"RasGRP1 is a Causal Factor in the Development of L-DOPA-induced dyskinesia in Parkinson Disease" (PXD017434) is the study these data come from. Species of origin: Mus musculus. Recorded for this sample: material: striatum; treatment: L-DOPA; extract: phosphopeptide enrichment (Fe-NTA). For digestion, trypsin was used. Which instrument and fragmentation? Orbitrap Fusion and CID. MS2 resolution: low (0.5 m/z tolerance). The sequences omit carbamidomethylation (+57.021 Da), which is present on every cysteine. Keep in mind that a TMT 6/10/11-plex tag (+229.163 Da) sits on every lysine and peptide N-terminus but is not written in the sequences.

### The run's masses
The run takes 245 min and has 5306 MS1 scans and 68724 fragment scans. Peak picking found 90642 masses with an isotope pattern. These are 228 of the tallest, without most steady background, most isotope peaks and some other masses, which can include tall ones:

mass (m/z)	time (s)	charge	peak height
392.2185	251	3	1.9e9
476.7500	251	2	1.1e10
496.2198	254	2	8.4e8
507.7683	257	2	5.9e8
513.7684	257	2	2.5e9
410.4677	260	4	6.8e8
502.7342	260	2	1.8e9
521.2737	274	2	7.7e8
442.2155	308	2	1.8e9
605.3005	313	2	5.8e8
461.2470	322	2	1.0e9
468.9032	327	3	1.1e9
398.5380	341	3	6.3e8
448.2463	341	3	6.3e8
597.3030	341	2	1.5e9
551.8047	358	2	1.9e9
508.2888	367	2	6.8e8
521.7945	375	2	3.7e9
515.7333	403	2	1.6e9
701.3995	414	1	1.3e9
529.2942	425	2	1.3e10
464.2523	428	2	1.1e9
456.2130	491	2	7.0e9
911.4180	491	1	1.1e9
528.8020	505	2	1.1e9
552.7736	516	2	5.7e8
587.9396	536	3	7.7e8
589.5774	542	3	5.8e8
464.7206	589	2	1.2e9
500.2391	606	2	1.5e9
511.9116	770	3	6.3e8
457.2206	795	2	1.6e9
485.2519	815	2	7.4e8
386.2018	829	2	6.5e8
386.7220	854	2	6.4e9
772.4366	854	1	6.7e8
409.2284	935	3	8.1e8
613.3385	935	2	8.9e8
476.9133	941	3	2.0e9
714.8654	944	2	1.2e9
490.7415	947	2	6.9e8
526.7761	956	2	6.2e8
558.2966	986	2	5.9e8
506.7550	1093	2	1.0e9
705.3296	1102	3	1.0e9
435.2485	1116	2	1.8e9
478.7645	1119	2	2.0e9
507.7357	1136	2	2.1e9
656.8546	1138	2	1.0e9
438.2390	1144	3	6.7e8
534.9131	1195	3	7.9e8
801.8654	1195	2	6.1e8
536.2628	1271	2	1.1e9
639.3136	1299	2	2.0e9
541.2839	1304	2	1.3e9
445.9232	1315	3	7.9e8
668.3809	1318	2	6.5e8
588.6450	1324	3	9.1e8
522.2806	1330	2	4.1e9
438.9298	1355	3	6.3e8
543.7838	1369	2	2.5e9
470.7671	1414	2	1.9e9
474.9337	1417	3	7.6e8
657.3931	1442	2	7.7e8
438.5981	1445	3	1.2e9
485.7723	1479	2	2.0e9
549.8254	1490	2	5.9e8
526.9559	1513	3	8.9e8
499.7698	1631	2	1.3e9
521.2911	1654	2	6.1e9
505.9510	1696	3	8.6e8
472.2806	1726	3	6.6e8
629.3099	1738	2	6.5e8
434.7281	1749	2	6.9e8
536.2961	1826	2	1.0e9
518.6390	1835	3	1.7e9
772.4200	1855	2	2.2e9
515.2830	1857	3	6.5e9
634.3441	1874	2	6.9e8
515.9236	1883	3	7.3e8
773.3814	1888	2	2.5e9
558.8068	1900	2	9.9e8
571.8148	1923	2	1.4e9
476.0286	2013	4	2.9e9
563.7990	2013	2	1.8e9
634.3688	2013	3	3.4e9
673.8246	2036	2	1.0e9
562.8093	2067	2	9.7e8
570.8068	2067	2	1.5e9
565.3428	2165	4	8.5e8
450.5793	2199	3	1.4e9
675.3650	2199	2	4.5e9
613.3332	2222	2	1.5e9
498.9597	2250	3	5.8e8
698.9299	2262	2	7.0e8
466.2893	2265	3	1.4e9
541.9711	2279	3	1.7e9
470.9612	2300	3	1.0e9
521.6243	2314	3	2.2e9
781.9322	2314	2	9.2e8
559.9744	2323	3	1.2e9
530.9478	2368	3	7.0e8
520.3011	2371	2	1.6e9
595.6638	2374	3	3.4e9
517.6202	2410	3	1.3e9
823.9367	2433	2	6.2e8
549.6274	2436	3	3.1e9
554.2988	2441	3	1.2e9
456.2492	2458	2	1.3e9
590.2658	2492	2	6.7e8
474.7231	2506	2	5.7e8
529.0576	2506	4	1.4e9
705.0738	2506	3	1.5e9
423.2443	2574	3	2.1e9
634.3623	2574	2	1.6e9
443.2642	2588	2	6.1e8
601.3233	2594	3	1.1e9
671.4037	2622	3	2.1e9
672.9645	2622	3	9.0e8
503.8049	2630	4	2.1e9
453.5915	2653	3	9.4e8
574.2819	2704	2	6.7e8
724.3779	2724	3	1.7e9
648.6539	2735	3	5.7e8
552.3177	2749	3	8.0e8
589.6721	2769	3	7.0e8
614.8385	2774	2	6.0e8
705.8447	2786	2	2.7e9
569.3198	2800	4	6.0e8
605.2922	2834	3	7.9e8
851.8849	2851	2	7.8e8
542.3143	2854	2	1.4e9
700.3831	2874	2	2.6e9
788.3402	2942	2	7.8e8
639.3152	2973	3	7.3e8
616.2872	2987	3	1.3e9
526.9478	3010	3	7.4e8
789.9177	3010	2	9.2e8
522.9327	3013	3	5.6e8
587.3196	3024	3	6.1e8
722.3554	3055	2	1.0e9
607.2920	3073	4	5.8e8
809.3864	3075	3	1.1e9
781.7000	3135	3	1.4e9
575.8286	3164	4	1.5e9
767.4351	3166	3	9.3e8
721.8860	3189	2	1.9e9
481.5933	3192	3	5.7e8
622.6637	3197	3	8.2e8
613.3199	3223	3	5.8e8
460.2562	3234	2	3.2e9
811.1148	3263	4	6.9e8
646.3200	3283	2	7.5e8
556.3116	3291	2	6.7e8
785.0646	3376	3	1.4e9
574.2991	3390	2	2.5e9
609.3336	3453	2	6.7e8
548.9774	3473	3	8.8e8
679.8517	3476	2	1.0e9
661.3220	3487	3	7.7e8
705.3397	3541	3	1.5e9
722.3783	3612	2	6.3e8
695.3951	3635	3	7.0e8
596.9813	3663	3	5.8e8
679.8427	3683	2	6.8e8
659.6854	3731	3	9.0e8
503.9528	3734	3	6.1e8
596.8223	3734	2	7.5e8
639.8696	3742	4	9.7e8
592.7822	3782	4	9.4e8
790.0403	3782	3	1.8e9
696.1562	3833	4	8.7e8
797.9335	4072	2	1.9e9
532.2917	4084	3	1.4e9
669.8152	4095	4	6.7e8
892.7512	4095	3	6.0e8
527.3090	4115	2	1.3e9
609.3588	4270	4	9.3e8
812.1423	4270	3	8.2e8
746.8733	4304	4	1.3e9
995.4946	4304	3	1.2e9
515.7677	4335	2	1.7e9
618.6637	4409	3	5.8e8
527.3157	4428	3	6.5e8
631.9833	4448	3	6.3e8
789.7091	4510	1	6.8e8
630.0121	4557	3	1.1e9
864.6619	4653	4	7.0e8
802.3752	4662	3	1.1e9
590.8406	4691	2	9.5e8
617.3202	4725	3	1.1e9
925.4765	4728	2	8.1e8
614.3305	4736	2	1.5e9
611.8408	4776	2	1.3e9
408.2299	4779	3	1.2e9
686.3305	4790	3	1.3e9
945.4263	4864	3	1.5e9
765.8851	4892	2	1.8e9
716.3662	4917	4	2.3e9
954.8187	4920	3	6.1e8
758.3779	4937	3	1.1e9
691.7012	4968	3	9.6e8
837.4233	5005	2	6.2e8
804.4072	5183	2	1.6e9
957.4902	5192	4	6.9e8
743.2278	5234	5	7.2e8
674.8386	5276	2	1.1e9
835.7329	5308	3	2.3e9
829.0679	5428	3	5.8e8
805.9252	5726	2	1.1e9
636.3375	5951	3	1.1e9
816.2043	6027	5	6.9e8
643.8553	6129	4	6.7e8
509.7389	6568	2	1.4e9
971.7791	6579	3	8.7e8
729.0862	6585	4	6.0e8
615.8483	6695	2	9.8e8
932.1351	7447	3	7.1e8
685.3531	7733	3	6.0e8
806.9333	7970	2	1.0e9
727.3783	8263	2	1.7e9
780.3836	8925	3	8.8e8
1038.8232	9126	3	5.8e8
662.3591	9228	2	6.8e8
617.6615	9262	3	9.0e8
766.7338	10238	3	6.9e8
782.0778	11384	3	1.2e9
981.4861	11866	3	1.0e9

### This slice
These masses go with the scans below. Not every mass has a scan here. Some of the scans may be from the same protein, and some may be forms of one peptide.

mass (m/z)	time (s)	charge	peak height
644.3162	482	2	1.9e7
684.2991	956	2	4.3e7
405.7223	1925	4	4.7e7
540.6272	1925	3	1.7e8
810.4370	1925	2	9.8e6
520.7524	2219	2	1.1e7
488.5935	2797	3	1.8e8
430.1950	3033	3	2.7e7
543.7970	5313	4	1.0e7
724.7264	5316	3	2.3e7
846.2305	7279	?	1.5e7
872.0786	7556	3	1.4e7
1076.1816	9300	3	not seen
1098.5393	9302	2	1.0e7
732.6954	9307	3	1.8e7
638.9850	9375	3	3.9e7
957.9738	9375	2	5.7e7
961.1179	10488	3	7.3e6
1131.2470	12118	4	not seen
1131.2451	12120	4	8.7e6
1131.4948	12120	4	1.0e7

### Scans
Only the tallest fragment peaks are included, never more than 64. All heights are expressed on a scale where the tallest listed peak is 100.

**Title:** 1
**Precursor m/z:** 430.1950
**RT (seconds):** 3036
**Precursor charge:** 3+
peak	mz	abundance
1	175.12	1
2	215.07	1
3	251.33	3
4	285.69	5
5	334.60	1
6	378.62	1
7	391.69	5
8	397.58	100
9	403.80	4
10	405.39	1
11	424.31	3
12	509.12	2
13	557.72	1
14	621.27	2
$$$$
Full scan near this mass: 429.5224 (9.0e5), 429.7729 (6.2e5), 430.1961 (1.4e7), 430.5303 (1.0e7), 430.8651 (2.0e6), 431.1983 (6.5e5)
Fragment annotation:
621.27,y4
251.33,b2(2+)
285.69,b3-H3PO4(2+)
397.58,parent-H3PO4(3+)
424.31,parent-H2O(3+)
Matches:
* RDS(ph)WMER	0.99
Protein: Disks large-associated protein 3 (Dlgap3, Q6PFD5)

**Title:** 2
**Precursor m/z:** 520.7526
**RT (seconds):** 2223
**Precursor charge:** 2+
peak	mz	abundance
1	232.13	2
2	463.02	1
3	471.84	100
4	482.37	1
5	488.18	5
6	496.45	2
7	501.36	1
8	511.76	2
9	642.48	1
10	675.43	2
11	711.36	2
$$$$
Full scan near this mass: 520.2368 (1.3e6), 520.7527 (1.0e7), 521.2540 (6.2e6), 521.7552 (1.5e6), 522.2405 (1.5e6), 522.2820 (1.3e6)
Fragment annotation:
232.13,y2
711.36,b5-H3PO4
471.84,parent-H3PO4(2+)
511.76,parent-H2O(2+)
Matches:
* SLPDS(ph)GR	0.80
* S(ph)LPDSGR	0.05
Positional isomers that this scan does not fully resolve.
Protein: Disks large-associated protein 3 (Dlgap3, Q6PFD5) (or a close relative)

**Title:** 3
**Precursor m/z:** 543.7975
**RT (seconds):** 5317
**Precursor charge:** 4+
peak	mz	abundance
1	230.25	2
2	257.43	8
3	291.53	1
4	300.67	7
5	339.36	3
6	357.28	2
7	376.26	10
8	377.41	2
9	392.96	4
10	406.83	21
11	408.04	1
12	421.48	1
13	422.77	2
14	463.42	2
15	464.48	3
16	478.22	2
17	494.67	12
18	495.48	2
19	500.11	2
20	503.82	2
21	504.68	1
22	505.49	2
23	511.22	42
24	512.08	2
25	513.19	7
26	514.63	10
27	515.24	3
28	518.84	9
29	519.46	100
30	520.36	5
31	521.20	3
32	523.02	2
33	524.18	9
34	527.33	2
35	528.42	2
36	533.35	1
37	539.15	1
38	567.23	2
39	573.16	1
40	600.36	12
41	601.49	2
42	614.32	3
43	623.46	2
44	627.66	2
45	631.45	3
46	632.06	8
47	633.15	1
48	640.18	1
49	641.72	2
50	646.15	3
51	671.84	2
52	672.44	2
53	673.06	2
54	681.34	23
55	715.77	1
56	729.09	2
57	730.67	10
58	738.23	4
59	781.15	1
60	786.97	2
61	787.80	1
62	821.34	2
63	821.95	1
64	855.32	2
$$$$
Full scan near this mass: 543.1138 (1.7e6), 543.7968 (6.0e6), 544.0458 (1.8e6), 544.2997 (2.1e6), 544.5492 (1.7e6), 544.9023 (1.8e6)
Fragment annotation:
376.26,y1
513.19,y2
600.36,y3
300.67,y3(2+)
357.28,y4(2+)
406.83,y5(2+)
464.48,y6(2+)
515.24,b4(2+)
730.67,b8(2+)
392.96,b3-H3PO4(2+)
632.06,b7-H3PO4(2+)
738.23,b9-H3PO4(2+)
519.46,parent-H3PO4(4+)
377.41,y1 M+1
601.49,y3 M+1
Matches:
* QKS(ph)FSEDVISHK	0.85
* QKSFS(ph)EDVISHK	0.10
Positional isomers that this scan does not fully resolve.
Protein: Dystonin (Dst, Q91ZU6)

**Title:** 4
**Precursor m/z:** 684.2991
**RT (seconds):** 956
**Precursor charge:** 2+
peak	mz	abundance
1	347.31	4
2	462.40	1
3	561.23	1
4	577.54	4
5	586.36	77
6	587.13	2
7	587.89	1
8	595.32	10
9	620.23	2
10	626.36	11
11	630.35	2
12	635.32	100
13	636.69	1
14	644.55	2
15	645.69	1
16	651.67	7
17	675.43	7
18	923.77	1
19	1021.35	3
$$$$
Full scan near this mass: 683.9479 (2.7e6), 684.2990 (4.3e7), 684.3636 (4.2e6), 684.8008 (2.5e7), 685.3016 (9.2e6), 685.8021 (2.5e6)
Fragment annotation:
347.31,y3
1021.35,b6
630.35,y6-H3PO4
635.32,parent-H3PO4(2+)
675.43,parent-H2O(2+)
Matches:
* RS(ph)SS(ph)VDTAR	0.45
* RSS(ph)S(ph)VDTAR	0.35
* RS(ph)S(ph)SVDTAR	0.20
Positional isomers that this scan does not fully resolve.
Protein: Disks large-associated protein 3 (Dlgap3, Q6PFD5)

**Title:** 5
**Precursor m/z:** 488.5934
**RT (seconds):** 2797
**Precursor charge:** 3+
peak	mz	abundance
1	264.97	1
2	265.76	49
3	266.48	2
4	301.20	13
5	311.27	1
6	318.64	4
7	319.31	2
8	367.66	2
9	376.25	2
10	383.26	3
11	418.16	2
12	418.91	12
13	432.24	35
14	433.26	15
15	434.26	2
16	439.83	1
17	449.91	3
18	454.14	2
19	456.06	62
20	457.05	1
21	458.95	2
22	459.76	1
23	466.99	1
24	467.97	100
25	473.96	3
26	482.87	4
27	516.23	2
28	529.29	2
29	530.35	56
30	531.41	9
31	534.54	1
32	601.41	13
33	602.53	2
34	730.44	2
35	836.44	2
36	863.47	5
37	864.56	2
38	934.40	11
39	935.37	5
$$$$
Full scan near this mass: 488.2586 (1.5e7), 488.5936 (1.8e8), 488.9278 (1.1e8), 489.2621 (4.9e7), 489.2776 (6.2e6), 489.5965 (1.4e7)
Fragment annotation:
376.25,y1
433.26,y2
530.35,y3
265.76,y3(2+)
601.41,y4
301.20,y4(2+)
730.44,y5
454.14,b2
863.47,b5
432.24,b5(2+)
934.40,b6
467.97,b6(2+)
516.23,b7(2+)
318.64,b4-H3PO4(2+)
383.26,b5-H3PO4(2+)
836.44,b6-H3PO4
418.91,b6-H3PO4(2+)
456.06,parent-H3PO4(3+)
482.87,parent-H2O(3+)
434.26,y2 M+1
531.41,y3 M+1
602.53,y4 M+1
864.56,b5 M+1
935.37,b6 M+1
Matches:
* SHS(ph)LEAPGK	0.75
* S(ph)HSLEAPGK	0.20
Positional isomers that this scan does not fully resolve.
Protein: Disks large-associated protein 3 (Dlgap3, Q6PFD5)

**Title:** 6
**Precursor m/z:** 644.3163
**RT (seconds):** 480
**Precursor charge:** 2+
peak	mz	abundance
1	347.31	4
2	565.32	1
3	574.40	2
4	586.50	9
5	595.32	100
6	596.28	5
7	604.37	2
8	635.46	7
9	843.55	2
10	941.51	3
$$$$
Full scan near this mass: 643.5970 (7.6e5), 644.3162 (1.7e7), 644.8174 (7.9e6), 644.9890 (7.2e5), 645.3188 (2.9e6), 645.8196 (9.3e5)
Fragment annotation:
347.31,y3
941.51,b6
843.55,b6-H3PO4
595.32,parent-H3PO4(2+)
635.46,parent-H2O(2+)
Matches:
* RS(ph)SSVDTAR	0.20
* RSSS(ph)VDTAR	0.20
* RSS(ph)SVDTAR	0.20
Positional isomers that this scan does not fully resolve.
Protein: Disks large-associated protein 3 (Dlgap3, Q6PFD5), if the peptide is right

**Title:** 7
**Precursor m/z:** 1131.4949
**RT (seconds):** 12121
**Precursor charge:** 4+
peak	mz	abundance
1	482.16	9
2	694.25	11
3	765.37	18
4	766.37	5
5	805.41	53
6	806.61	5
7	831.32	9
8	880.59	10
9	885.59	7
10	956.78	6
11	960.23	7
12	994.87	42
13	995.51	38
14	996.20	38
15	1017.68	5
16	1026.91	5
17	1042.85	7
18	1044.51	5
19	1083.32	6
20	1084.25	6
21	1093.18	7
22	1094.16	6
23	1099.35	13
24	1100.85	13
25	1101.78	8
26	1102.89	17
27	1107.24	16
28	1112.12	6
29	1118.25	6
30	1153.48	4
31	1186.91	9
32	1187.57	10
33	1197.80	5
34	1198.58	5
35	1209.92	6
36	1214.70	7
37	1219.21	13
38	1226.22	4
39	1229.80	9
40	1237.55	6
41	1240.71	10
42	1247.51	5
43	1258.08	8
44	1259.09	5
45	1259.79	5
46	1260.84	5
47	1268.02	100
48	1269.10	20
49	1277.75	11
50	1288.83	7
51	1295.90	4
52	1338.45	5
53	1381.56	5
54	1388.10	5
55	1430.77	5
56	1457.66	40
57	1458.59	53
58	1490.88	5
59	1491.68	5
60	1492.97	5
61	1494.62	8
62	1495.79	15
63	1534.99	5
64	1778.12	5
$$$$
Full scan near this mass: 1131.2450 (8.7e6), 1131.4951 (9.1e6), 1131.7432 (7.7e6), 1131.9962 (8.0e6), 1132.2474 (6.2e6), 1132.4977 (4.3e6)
Fragment annotation:
482.16,y4
694.25,y6
765.37,y7
880.59,y8
1153.48,y10
994.87,y19(2+)
1186.91,y23(2+)
1288.83,y25(2+)
1490.88,y29(2+)
831.32,b5
1268.02,b21(2+)
1457.66,b25(2+)
1494.62,y14-NH3
1107.24,parent-H3PO4(4+)
766.37,y7 M+1
Matches:
* ATGWWS(ph)SDDNLDSDSGFLGGRPPGEPGGPFCLDAPDGSYR via the M+1 peak	0.30
* ATGWWSS(ph)DDNLDSDSGFLGGRPPGEPGGPFCLDAPDGSYR via the M+1 peak	0.30
* ATGWWSSDDNLDS(ph)DSGFLGGRPPGEPGGPFCLDAPDGSYR via the M+1 peak	0.15
* ATGWWSSDDNLDSDS(ph)GFLGGRPPGEPGGPFCLDAPDGSYR via the M+1 peak	0.10
Positional isomers that this scan does not fully resolve.
Protein: Disks large-associated protein 3 (Dlgap3, Q6PFD5)

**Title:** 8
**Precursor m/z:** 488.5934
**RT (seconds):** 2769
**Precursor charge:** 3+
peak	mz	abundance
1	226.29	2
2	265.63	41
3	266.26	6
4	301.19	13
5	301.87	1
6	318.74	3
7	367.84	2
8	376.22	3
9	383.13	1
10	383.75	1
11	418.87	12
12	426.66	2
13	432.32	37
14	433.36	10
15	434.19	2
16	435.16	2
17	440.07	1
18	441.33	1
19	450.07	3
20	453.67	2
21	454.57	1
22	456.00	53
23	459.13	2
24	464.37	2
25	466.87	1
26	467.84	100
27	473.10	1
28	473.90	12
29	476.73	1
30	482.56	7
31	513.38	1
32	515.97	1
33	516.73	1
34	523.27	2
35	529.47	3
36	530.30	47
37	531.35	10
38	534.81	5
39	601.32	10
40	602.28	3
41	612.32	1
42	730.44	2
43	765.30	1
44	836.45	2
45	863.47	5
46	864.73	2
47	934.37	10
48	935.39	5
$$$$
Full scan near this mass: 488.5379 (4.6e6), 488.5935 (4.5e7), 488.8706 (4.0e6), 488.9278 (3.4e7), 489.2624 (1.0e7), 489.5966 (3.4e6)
Fragment annotation:
376.22,y1
530.30,y3
265.63,y3(2+)
601.32,y4
301.19,y4(2+)
367.84,b4(2+)
863.47,b5
432.32,b5(2+)
934.37,b6
467.84,b6(2+)
523.27,b3-H3PO4
318.74,b4-H3PO4(2+)
836.45,b6-H3PO4
418.87,b6-H3PO4(2+)
456.00,parent-H3PO4(3+)
482.56,parent-H2O(3+)
531.35,y3 M+1
602.28,y4 M+1
935.39,b6 M+1
Matches:
* SHS(ph)LEAPGK	0.75
* S(ph)HSLEAPGK	0.20
Positional isomers that this scan does not fully resolve.
Protein: Disks large-associated protein 3 (Dlgap3, Q6PFD5)

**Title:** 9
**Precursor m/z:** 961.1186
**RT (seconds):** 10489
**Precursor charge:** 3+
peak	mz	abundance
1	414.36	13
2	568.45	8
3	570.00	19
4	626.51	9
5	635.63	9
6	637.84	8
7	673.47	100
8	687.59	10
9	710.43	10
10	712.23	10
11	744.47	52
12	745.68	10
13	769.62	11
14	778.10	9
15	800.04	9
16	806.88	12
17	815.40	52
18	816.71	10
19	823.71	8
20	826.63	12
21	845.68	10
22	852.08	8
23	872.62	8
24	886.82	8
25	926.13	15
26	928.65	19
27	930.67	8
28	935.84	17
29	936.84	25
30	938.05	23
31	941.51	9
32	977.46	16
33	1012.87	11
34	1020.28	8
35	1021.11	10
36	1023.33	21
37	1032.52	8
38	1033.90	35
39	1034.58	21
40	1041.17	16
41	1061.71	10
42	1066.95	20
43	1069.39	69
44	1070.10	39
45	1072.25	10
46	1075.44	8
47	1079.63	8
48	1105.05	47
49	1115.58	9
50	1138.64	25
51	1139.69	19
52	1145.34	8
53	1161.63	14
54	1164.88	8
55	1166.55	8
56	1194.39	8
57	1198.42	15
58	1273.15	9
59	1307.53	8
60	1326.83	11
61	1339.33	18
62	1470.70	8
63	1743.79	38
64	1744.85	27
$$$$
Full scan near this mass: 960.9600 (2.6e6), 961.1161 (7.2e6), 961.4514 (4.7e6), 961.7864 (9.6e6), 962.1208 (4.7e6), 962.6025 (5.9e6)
Fragment annotation:
673.47,y7
744.47,y8
815.40,y9
1138.64,y12
570.00,y12(2+)
626.51,y13(2+)
414.36,b2
1470.70,b11
1743.79,b13
1033.90,b16(2+)
1069.39,b17(2+)
1105.05,b18(2+)
1161.63,y22-H2O(2+)
806.88,b12-H2O(2+)
823.71,b13-H3PO4(2+)
1273.15,b22-H2O(2+)
977.46,b15(2+) or y19-H3PO4(2+)
1139.69,y12 M+1
1744.85,b13 M+1
Matches:
* AIQAGCS(ph)QDDDCLPLLAAPASVSGR	0.90
Protein: Disks large-associated protein 3 (Dlgap3, Q6PFD5)

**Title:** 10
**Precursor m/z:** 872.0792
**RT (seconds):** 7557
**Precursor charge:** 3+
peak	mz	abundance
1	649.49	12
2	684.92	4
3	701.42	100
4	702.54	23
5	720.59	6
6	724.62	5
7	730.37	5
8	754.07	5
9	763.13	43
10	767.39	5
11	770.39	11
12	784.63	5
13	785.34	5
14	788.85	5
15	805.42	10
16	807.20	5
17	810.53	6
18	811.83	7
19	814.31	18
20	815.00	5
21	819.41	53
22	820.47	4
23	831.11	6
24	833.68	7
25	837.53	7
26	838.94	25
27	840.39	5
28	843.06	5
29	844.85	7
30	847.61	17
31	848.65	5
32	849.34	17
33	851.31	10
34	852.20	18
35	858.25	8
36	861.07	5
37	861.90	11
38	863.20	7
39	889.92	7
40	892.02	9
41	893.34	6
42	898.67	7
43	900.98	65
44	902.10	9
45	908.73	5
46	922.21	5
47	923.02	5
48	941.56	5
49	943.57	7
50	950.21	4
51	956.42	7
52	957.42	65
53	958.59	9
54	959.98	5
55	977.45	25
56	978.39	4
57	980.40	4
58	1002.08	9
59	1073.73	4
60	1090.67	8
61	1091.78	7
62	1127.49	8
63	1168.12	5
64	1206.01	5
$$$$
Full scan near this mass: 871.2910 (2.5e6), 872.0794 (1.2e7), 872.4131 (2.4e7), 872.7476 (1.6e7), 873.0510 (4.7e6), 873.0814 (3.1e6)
Fragment annotation:
701.42,y6
814.31,y7
977.45,y8
1090.67,y9
1002.08,y17(2+)
763.13,b12(2+)
819.41,b13(2+)
900.98,b14(2+)
957.42,b15(2+)
649.49,b11-H3PO4(2+)
770.39,b13-H3PO4(2+)
852.20,b14-H3PO4(2+)
892.02,b14-H2O(2+)
908.73,b15-H3PO4(2+)
702.54,y6 M+1
978.39,y8 M+1
1091.78,y9 M+1
Matches:
* HSSATESADS(ph)IEIYIPEAQTR	0.50
* HSSATES(ph)ADSIEIYIPEAQTR	0.15
* HS(ph)SATESADSIEIYIPEAQTR	0.10
* HSS(ph)ATESADSIEIYIPEAQTR	0.10
Positional isomers that this scan does not fully resolve.
Protein: Disks large-associated protein 3 (Dlgap3, Q6PFD5)

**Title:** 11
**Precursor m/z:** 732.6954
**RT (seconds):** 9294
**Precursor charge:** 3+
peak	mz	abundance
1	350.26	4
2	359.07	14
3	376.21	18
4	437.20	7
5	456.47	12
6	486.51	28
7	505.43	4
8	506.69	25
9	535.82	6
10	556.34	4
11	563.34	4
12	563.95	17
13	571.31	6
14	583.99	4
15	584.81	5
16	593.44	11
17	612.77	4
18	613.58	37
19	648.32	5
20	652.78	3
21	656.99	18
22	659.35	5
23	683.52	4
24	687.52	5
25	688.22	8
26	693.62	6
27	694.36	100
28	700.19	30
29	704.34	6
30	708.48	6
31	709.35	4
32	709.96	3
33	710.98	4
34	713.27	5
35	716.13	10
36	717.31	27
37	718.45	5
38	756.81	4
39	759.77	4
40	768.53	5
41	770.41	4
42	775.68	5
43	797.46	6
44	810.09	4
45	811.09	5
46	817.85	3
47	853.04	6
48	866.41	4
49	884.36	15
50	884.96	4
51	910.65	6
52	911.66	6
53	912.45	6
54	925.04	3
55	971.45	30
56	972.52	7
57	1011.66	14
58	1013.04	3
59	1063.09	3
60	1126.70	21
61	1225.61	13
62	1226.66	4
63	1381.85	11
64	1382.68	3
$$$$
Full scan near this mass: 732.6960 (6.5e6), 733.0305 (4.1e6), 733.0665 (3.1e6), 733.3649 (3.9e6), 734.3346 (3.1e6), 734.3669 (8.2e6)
Fragment annotation:
376.21,y1
505.43,y2
717.31,y4
884.36,y5
971.45,y6
486.51,y6(2+)
535.82,y7(2+)
593.44,y8(2+)
456.47,b2
571.31,b3
1011.66,b7
506.69,b7(2+)
1126.70,b8
563.95,b8(2+)
1225.61,b9
613.58,b9(2+)
656.99,b10(2+)
866.41,y5-H2O
437.20,y6-H3PO4(2+)
716.13,y11-H3PO4(2+)
1381.85,b11-H3PO4
359.07,y4(2+) or y1-NH3
718.45,y4 M+1
1226.66,b9 M+1
1382.68,b11-H3PO4 M+1
Matches:
* LLDPEDVDVSS(ph)PDEK	0.99
Protein: Dystonin (Dst, Q91ZU6)

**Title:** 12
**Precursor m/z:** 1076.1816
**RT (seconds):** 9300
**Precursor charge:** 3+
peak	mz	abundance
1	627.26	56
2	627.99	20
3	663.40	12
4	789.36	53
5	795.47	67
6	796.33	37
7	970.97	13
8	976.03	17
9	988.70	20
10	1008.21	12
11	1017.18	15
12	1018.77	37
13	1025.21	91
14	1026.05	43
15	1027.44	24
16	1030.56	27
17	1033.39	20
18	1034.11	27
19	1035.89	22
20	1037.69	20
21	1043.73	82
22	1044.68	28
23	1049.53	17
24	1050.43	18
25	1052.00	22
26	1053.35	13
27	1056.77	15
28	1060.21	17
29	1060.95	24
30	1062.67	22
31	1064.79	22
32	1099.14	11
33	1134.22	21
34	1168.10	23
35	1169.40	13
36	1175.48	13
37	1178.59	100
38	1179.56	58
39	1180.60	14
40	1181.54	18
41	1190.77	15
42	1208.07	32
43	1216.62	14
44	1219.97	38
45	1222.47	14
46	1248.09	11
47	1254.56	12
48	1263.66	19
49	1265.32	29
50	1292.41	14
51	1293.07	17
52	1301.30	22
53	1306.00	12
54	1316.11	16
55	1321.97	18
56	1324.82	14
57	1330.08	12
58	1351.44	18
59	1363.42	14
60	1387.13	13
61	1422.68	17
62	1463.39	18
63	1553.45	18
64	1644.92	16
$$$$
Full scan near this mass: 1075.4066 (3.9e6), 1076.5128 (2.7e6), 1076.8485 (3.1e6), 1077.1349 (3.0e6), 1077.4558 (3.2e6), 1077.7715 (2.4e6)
Fragment annotation:
627.26,y7
795.47,y9
1025.21,y22(2+)
1219.97,y25(2+)
1324.82,y27(2+)
789.36,b5
1049.53,b7
1178.59,b8
1265.32,b22(2+)
1043.73,parent-H3PO4(3+)
796.33,y9 M+1
1179.56,b8 M+1
Matches:
* EGYPLPYEPPATDGSPGPT(ph)PVPAPGPGSGR	0.50
* EGYPLPYEPPATDGS(ph)PGPTPVPAPGPGSGR	0.35
Positional isomers that this scan does not fully resolve.
Protein: Disks large-associated protein 3 (Dlgap3, Q6PFD5)

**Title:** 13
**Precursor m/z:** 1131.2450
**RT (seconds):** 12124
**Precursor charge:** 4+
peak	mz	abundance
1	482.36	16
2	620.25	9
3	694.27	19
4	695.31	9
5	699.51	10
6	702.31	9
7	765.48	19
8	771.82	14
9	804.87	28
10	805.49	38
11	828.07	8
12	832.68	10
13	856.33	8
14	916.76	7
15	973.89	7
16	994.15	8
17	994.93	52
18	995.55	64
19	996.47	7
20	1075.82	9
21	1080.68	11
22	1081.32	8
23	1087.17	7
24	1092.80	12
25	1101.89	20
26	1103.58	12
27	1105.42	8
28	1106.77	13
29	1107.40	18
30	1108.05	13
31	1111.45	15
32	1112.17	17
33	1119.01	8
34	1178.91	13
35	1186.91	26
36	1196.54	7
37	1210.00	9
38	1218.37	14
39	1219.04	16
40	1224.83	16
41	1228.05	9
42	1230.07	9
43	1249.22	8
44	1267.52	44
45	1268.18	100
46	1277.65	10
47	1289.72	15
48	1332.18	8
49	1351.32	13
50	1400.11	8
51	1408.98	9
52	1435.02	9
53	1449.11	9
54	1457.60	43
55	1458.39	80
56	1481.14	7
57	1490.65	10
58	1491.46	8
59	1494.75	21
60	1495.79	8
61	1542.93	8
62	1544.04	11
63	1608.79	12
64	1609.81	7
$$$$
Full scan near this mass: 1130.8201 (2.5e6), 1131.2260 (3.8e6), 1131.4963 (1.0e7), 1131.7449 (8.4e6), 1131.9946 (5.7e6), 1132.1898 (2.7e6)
Fragment annotation:
482.36,y4
694.27,y6
765.48,y7
699.51,y12(2+)
1608.79,y15
1101.89,y21(2+)
1186.91,y23(2+)
1332.18,y26(2+)
1490.65,y29(2+)
1542.93,b11
973.89,b15(2+)
1494.75,y14-NH3
1092.80,y21-H2O(2+)
1219.04,b21-H3PO4(2+)
1408.98,b25-H3PO4(2+)
1267.52,b21(2+) or b22-H3PO4(2+)
1457.60,b25(2+) or b26-H3PO4(2+)
695.31,y6 M+1
1495.79,y14-NH3 M+1
1609.81,y15 M+1
Matches:
* ATGWWS(ph)SDDNLDSDSGFLGGRPPGEPGGPFCLDAPDGSYR	0.35
* ATGWWSS(ph)DDNLDSDSGFLGGRPPGEPGGPFCLDAPDGSYR	0.30
* AT(ph)GWWSSDDNLDSDSGFLGGRPPGEPGGPFCLDAPDGSYR	0.20
Positional isomers that this scan does not fully resolve.
Protein: Disks large-associated protein 3 (Dlgap3, Q6PFD5)

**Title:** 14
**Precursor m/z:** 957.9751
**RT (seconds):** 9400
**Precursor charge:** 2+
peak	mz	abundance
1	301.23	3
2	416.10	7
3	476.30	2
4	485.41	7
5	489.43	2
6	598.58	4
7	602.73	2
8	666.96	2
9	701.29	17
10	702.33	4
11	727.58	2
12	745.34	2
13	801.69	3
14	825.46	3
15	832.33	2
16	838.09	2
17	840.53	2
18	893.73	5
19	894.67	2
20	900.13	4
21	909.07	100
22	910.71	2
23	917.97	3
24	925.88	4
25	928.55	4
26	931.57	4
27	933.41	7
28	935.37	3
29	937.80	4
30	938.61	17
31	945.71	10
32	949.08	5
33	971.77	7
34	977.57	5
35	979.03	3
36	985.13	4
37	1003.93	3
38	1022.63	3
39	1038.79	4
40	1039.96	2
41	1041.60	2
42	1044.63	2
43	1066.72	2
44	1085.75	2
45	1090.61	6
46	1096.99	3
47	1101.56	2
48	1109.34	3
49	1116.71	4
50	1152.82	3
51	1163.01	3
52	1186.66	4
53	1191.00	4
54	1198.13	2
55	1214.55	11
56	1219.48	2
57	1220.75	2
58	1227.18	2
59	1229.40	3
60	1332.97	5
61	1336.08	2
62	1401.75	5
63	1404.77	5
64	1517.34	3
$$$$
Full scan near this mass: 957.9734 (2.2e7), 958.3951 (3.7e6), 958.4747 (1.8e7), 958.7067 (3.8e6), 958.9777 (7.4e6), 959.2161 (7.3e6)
Fragment annotation:
701.29,y6
977.57,y8
1090.61,y9
301.23,b1
416.10,b2
825.46,b5
938.61,b6
1101.56,b7
1214.55,b8
1401.75,y12-H3PO4
485.41,b3-H3PO4
727.58,b5-H3PO4
840.53,b6-H3PO4
1116.71,b8-H3PO4
1186.66,a8
909.07,parent-H3PO4(2+)
949.08,parent-H2O(2+)
702.33,y6 M+1
Matches:
* ADS(ph)IEIYIPEAQTR	0.99
Protein: Disks large-associated protein 3 (Dlgap3, Q6PFD5) (or a close relative)

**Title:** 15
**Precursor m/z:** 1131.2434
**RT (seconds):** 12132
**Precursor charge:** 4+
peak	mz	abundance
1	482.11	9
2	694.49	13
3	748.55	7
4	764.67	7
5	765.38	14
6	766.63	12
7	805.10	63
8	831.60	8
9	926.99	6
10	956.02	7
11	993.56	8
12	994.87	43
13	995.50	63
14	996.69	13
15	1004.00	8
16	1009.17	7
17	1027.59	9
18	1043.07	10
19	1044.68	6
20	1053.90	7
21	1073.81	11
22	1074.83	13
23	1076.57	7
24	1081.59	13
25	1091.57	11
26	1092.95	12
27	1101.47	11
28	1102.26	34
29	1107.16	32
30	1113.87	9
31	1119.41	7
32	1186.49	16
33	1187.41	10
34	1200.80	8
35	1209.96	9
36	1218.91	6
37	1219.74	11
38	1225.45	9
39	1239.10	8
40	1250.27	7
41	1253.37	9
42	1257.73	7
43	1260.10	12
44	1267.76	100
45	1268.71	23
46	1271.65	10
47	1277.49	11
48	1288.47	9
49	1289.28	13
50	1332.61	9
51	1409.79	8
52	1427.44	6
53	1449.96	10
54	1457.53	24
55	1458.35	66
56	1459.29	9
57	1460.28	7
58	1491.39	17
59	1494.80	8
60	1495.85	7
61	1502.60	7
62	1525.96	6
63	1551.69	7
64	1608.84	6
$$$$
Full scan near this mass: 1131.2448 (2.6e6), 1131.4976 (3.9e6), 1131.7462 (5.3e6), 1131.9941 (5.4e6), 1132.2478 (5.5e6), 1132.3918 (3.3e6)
Fragment annotation:
482.11,y4
694.49,y6
765.38,y7
993.56,y9
1608.84,y15
805.10,y15(2+)
994.87,y19(2+)
1101.47,y21(2+)
1186.49,y23(2+)
1260.10,y24(2+)
1288.47,y25(2+)
1332.61,y26(2+)
926.99,y27(3+)
956.02,y28(3+)
831.60,b5
1267.76,b21(2+)
1218.91,b21-H3PO4(2+)
1457.53,b25(2+) or b26-H3PO4(2+)
1107.16,parent-H3PO4(4+)
Matches:
* ATGWWS(ph)SDDNLDSDSGFLGGRPPGEPGGPFCLDAPDGSYR	0.30
* ATGWWSS(ph)DDNLDSDSGFLGGRPPGEPGGPFCLDAPDGSYR	0.25
* ATGWWSSDDNLDS(ph)DSGFLGGRPPGEPGGPFCLDAPDGSYR	0.15
* ATGWWSSDDNLDSDS(ph)GFLGGRPPGEPGGPFCLDAPDGSYR	0.15
Positional isomers that this scan does not fully resolve.
Protein: Disks large-associated protein 3 (Dlgap3, Q6PFD5)

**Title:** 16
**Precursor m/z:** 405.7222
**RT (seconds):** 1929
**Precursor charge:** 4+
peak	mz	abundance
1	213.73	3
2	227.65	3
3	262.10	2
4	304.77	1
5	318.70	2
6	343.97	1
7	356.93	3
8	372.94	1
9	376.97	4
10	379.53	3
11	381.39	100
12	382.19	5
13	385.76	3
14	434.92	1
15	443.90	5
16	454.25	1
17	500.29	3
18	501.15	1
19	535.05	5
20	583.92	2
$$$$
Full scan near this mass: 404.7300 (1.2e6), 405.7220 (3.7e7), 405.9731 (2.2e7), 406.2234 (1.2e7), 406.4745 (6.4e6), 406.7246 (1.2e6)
Fragment annotation:
379.53,y5(2+)
443.90,y6(2+)
500.29,y7(2+)
227.65,b2(2+)
535.05,y8-H3PO4(2+)
381.39,parent-H3PO4(4+)
Matches:
* SHS(ph)LEAPGKR	0.95
Protein: Disks large-associated protein 3 (Dlgap3, Q6PFD5)

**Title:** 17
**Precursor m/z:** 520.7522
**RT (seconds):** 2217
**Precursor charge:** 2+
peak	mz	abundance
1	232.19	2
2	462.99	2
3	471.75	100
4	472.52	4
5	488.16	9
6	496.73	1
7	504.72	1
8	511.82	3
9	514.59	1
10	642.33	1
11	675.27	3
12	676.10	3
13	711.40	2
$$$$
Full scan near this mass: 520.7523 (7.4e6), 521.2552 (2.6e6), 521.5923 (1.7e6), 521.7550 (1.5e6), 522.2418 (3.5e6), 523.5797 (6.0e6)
Fragment annotation:
232.19,y2
642.33,b4
711.40,b5-H3PO4
471.75,parent-H3PO4(2+)
511.82,parent-H2O(2+)
Matches:
* SLPDS(ph)GR	0.90
Protein: Disks large-associated protein 3 (Dlgap3, Q6PFD5) (or a close relative)

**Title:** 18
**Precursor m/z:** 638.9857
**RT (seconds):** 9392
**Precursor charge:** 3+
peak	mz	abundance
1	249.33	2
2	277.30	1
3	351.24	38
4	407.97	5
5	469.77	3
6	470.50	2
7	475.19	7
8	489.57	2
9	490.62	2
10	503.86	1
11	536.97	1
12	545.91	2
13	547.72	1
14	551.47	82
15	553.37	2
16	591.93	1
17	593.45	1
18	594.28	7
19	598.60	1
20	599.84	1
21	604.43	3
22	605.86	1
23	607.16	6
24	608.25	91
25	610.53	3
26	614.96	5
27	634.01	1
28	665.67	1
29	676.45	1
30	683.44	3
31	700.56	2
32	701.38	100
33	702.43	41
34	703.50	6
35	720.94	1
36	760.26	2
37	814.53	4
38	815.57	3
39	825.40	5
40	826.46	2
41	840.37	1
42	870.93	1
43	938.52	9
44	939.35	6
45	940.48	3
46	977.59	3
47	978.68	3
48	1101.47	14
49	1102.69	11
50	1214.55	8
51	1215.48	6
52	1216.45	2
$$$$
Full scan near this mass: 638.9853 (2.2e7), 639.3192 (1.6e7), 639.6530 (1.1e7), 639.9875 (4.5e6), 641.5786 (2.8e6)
The same neutral mass as scan 14, in a different charge state and at about the same time. Shared peaks include that scan's b5, b6, b7, b8, y6 and y8.
Fragment annotation:
475.19,y4
604.43,y5
701.38,y6
351.24,y6(2+)
814.53,y7
407.97,y7(2+)
977.59,y8
489.57,y8(2+)
610.53,y10(2+)
825.40,b5
938.52,b6
1101.47,b7
551.47,b7(2+)
1214.55,b8
608.25,b8(2+)
683.44,y6-H2O
702.43,y6 M+1
826.46,b5 M+1
939.35,b6 M+1
1215.48,b8 M+1
Matches:
* ADS(ph)IEIYIPEAQTR	0.99
Protein: Disks large-associated protein 3 (Dlgap3, Q6PFD5) (or a close relative)

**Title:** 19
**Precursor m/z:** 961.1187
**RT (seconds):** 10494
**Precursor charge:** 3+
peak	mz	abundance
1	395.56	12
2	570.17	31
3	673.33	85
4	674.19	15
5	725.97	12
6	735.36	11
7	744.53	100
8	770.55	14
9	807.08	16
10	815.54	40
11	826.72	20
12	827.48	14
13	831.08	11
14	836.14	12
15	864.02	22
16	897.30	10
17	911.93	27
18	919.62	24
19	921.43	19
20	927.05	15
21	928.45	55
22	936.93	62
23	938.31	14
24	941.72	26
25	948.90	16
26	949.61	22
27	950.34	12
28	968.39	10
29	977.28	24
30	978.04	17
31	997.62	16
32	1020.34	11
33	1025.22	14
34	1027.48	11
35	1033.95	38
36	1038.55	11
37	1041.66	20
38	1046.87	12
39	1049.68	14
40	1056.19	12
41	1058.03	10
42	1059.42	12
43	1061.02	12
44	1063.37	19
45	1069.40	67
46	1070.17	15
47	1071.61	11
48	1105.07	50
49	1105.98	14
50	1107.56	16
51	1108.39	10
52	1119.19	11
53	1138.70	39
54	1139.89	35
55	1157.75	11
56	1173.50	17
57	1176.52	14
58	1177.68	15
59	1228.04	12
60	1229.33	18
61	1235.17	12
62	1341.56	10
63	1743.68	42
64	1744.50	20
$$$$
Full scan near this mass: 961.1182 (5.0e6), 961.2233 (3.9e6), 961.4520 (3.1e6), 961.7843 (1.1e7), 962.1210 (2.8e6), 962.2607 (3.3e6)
Same precursor as scan 9 and at about the same time. Recurring here: that scan's b16(2+), b17(2+), b18(2+), y7, y8, y9, y12 and y12(2+).
Fragment annotation:
673.33,y7
744.53,y8
815.54,y9
1041.66,y11
1138.70,y12
570.17,y12(2+)
997.62,b7
1743.68,b13
1033.95,b16(2+)
1069.40,b17(2+)
1105.07,b18(2+)
1027.48,b8-H3PO4
1107.56,b8-H2O
807.08,b12-H2O(2+)
911.93,b14-H2O(2+)
1025.22,b16-H2O(2+)
1056.19,b18-H3PO4(2+)
674.19,y7 M+1
1108.39,b8-H2O M+1
1139.89,y12 M+1
1744.50,b13 M+1
Matches:
* AIQAGCS(ph)QDDDCLPLLAAPASVSGR	0.90
Protein: Disks large-associated protein 3 (Dlgap3, Q6PFD5)

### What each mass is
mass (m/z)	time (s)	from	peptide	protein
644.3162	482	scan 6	RS(ph)SSVDTAR (only a guess)	Dlgap3, if the peptide is right
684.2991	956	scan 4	RS(ph)SS(ph)VDTAR (site uncertain)	Dlgap3
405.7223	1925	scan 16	SHS(ph)LEAPGKR	Dlgap3
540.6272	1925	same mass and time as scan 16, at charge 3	SHS(ph)LEAPGKR	Dlgap3
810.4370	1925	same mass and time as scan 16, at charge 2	SHS(ph)LEAPGKR	Dlgap3
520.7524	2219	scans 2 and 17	SLPDS(ph)GR	Dlgap3 (or a close relative)
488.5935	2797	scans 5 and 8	SHS(ph)LEAPGK (site uncertain)	Dlgap3
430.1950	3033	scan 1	RDS(ph)WMER	Dlgap3
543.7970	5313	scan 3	QKS(ph)FSEDVISHK (site uncertain)	Dst
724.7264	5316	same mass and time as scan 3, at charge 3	QKS(ph)FSEDVISHK (site uncertain)	Dst
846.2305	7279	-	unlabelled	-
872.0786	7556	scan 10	HSSATESADS(ph)IEIYIPEAQTR (site uncertain)	Dlgap3
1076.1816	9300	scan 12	EGYPLPYEPPATDGSPGPT(ph)PVPAPGPGSGR (site uncertain)	Dlgap3
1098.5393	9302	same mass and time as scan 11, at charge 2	LLDPEDVDVSS(ph)PDEK	Dst
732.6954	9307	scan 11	LLDPEDVDVSS(ph)PDEK	Dst
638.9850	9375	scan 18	ADS(ph)IEIYIPEAQTR	Dlgap3 (or a close relative)
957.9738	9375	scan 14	ADS(ph)IEIYIPEAQTR	Dlgap3 (or a close relative)
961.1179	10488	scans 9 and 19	AIQAGCS(ph)QDDDCLPLLAAPASVSGR	Dlgap3
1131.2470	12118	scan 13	ATGWWS(ph)SDDNLDSDSGFLGGRPPGEPGGPFCLDAPDGSYR (site uncertain)	Dlgap3
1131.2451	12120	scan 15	ATGWWS(ph)SDDNLDSDSGFLGGRPPGEPGGPFCLDAPDGSYR (site uncertain)	Dlgap3
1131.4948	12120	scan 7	ATGWWS(ph)SDDNLDSDSGFLGGRPPGEPGGPFCLDAPDGSYR via the M+1 peak (site uncertain)	Dlgap3

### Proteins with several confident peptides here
- Scans 1, 2, 4, 5, 7, 8, 9, 10, 12, 13, 14, 15, 16, 17, 18 and 19: 10 peptides of Disks large-associated protein 3 (Dlgap3, Q6PFD5). These scans cover residues 183-192, 256-295, 426-434, 504-528, 739-775, 779-785 and 956-976 of its 977 residues. 2 of the peptides could also come from a close relative. Scan 6 may belong here too.
- Scans 3 and 11: 2 peptides of Dystonin (Dst, Q91ZU6). These scans cover residues 227-241 and 3892-3903 of its 7393 residues.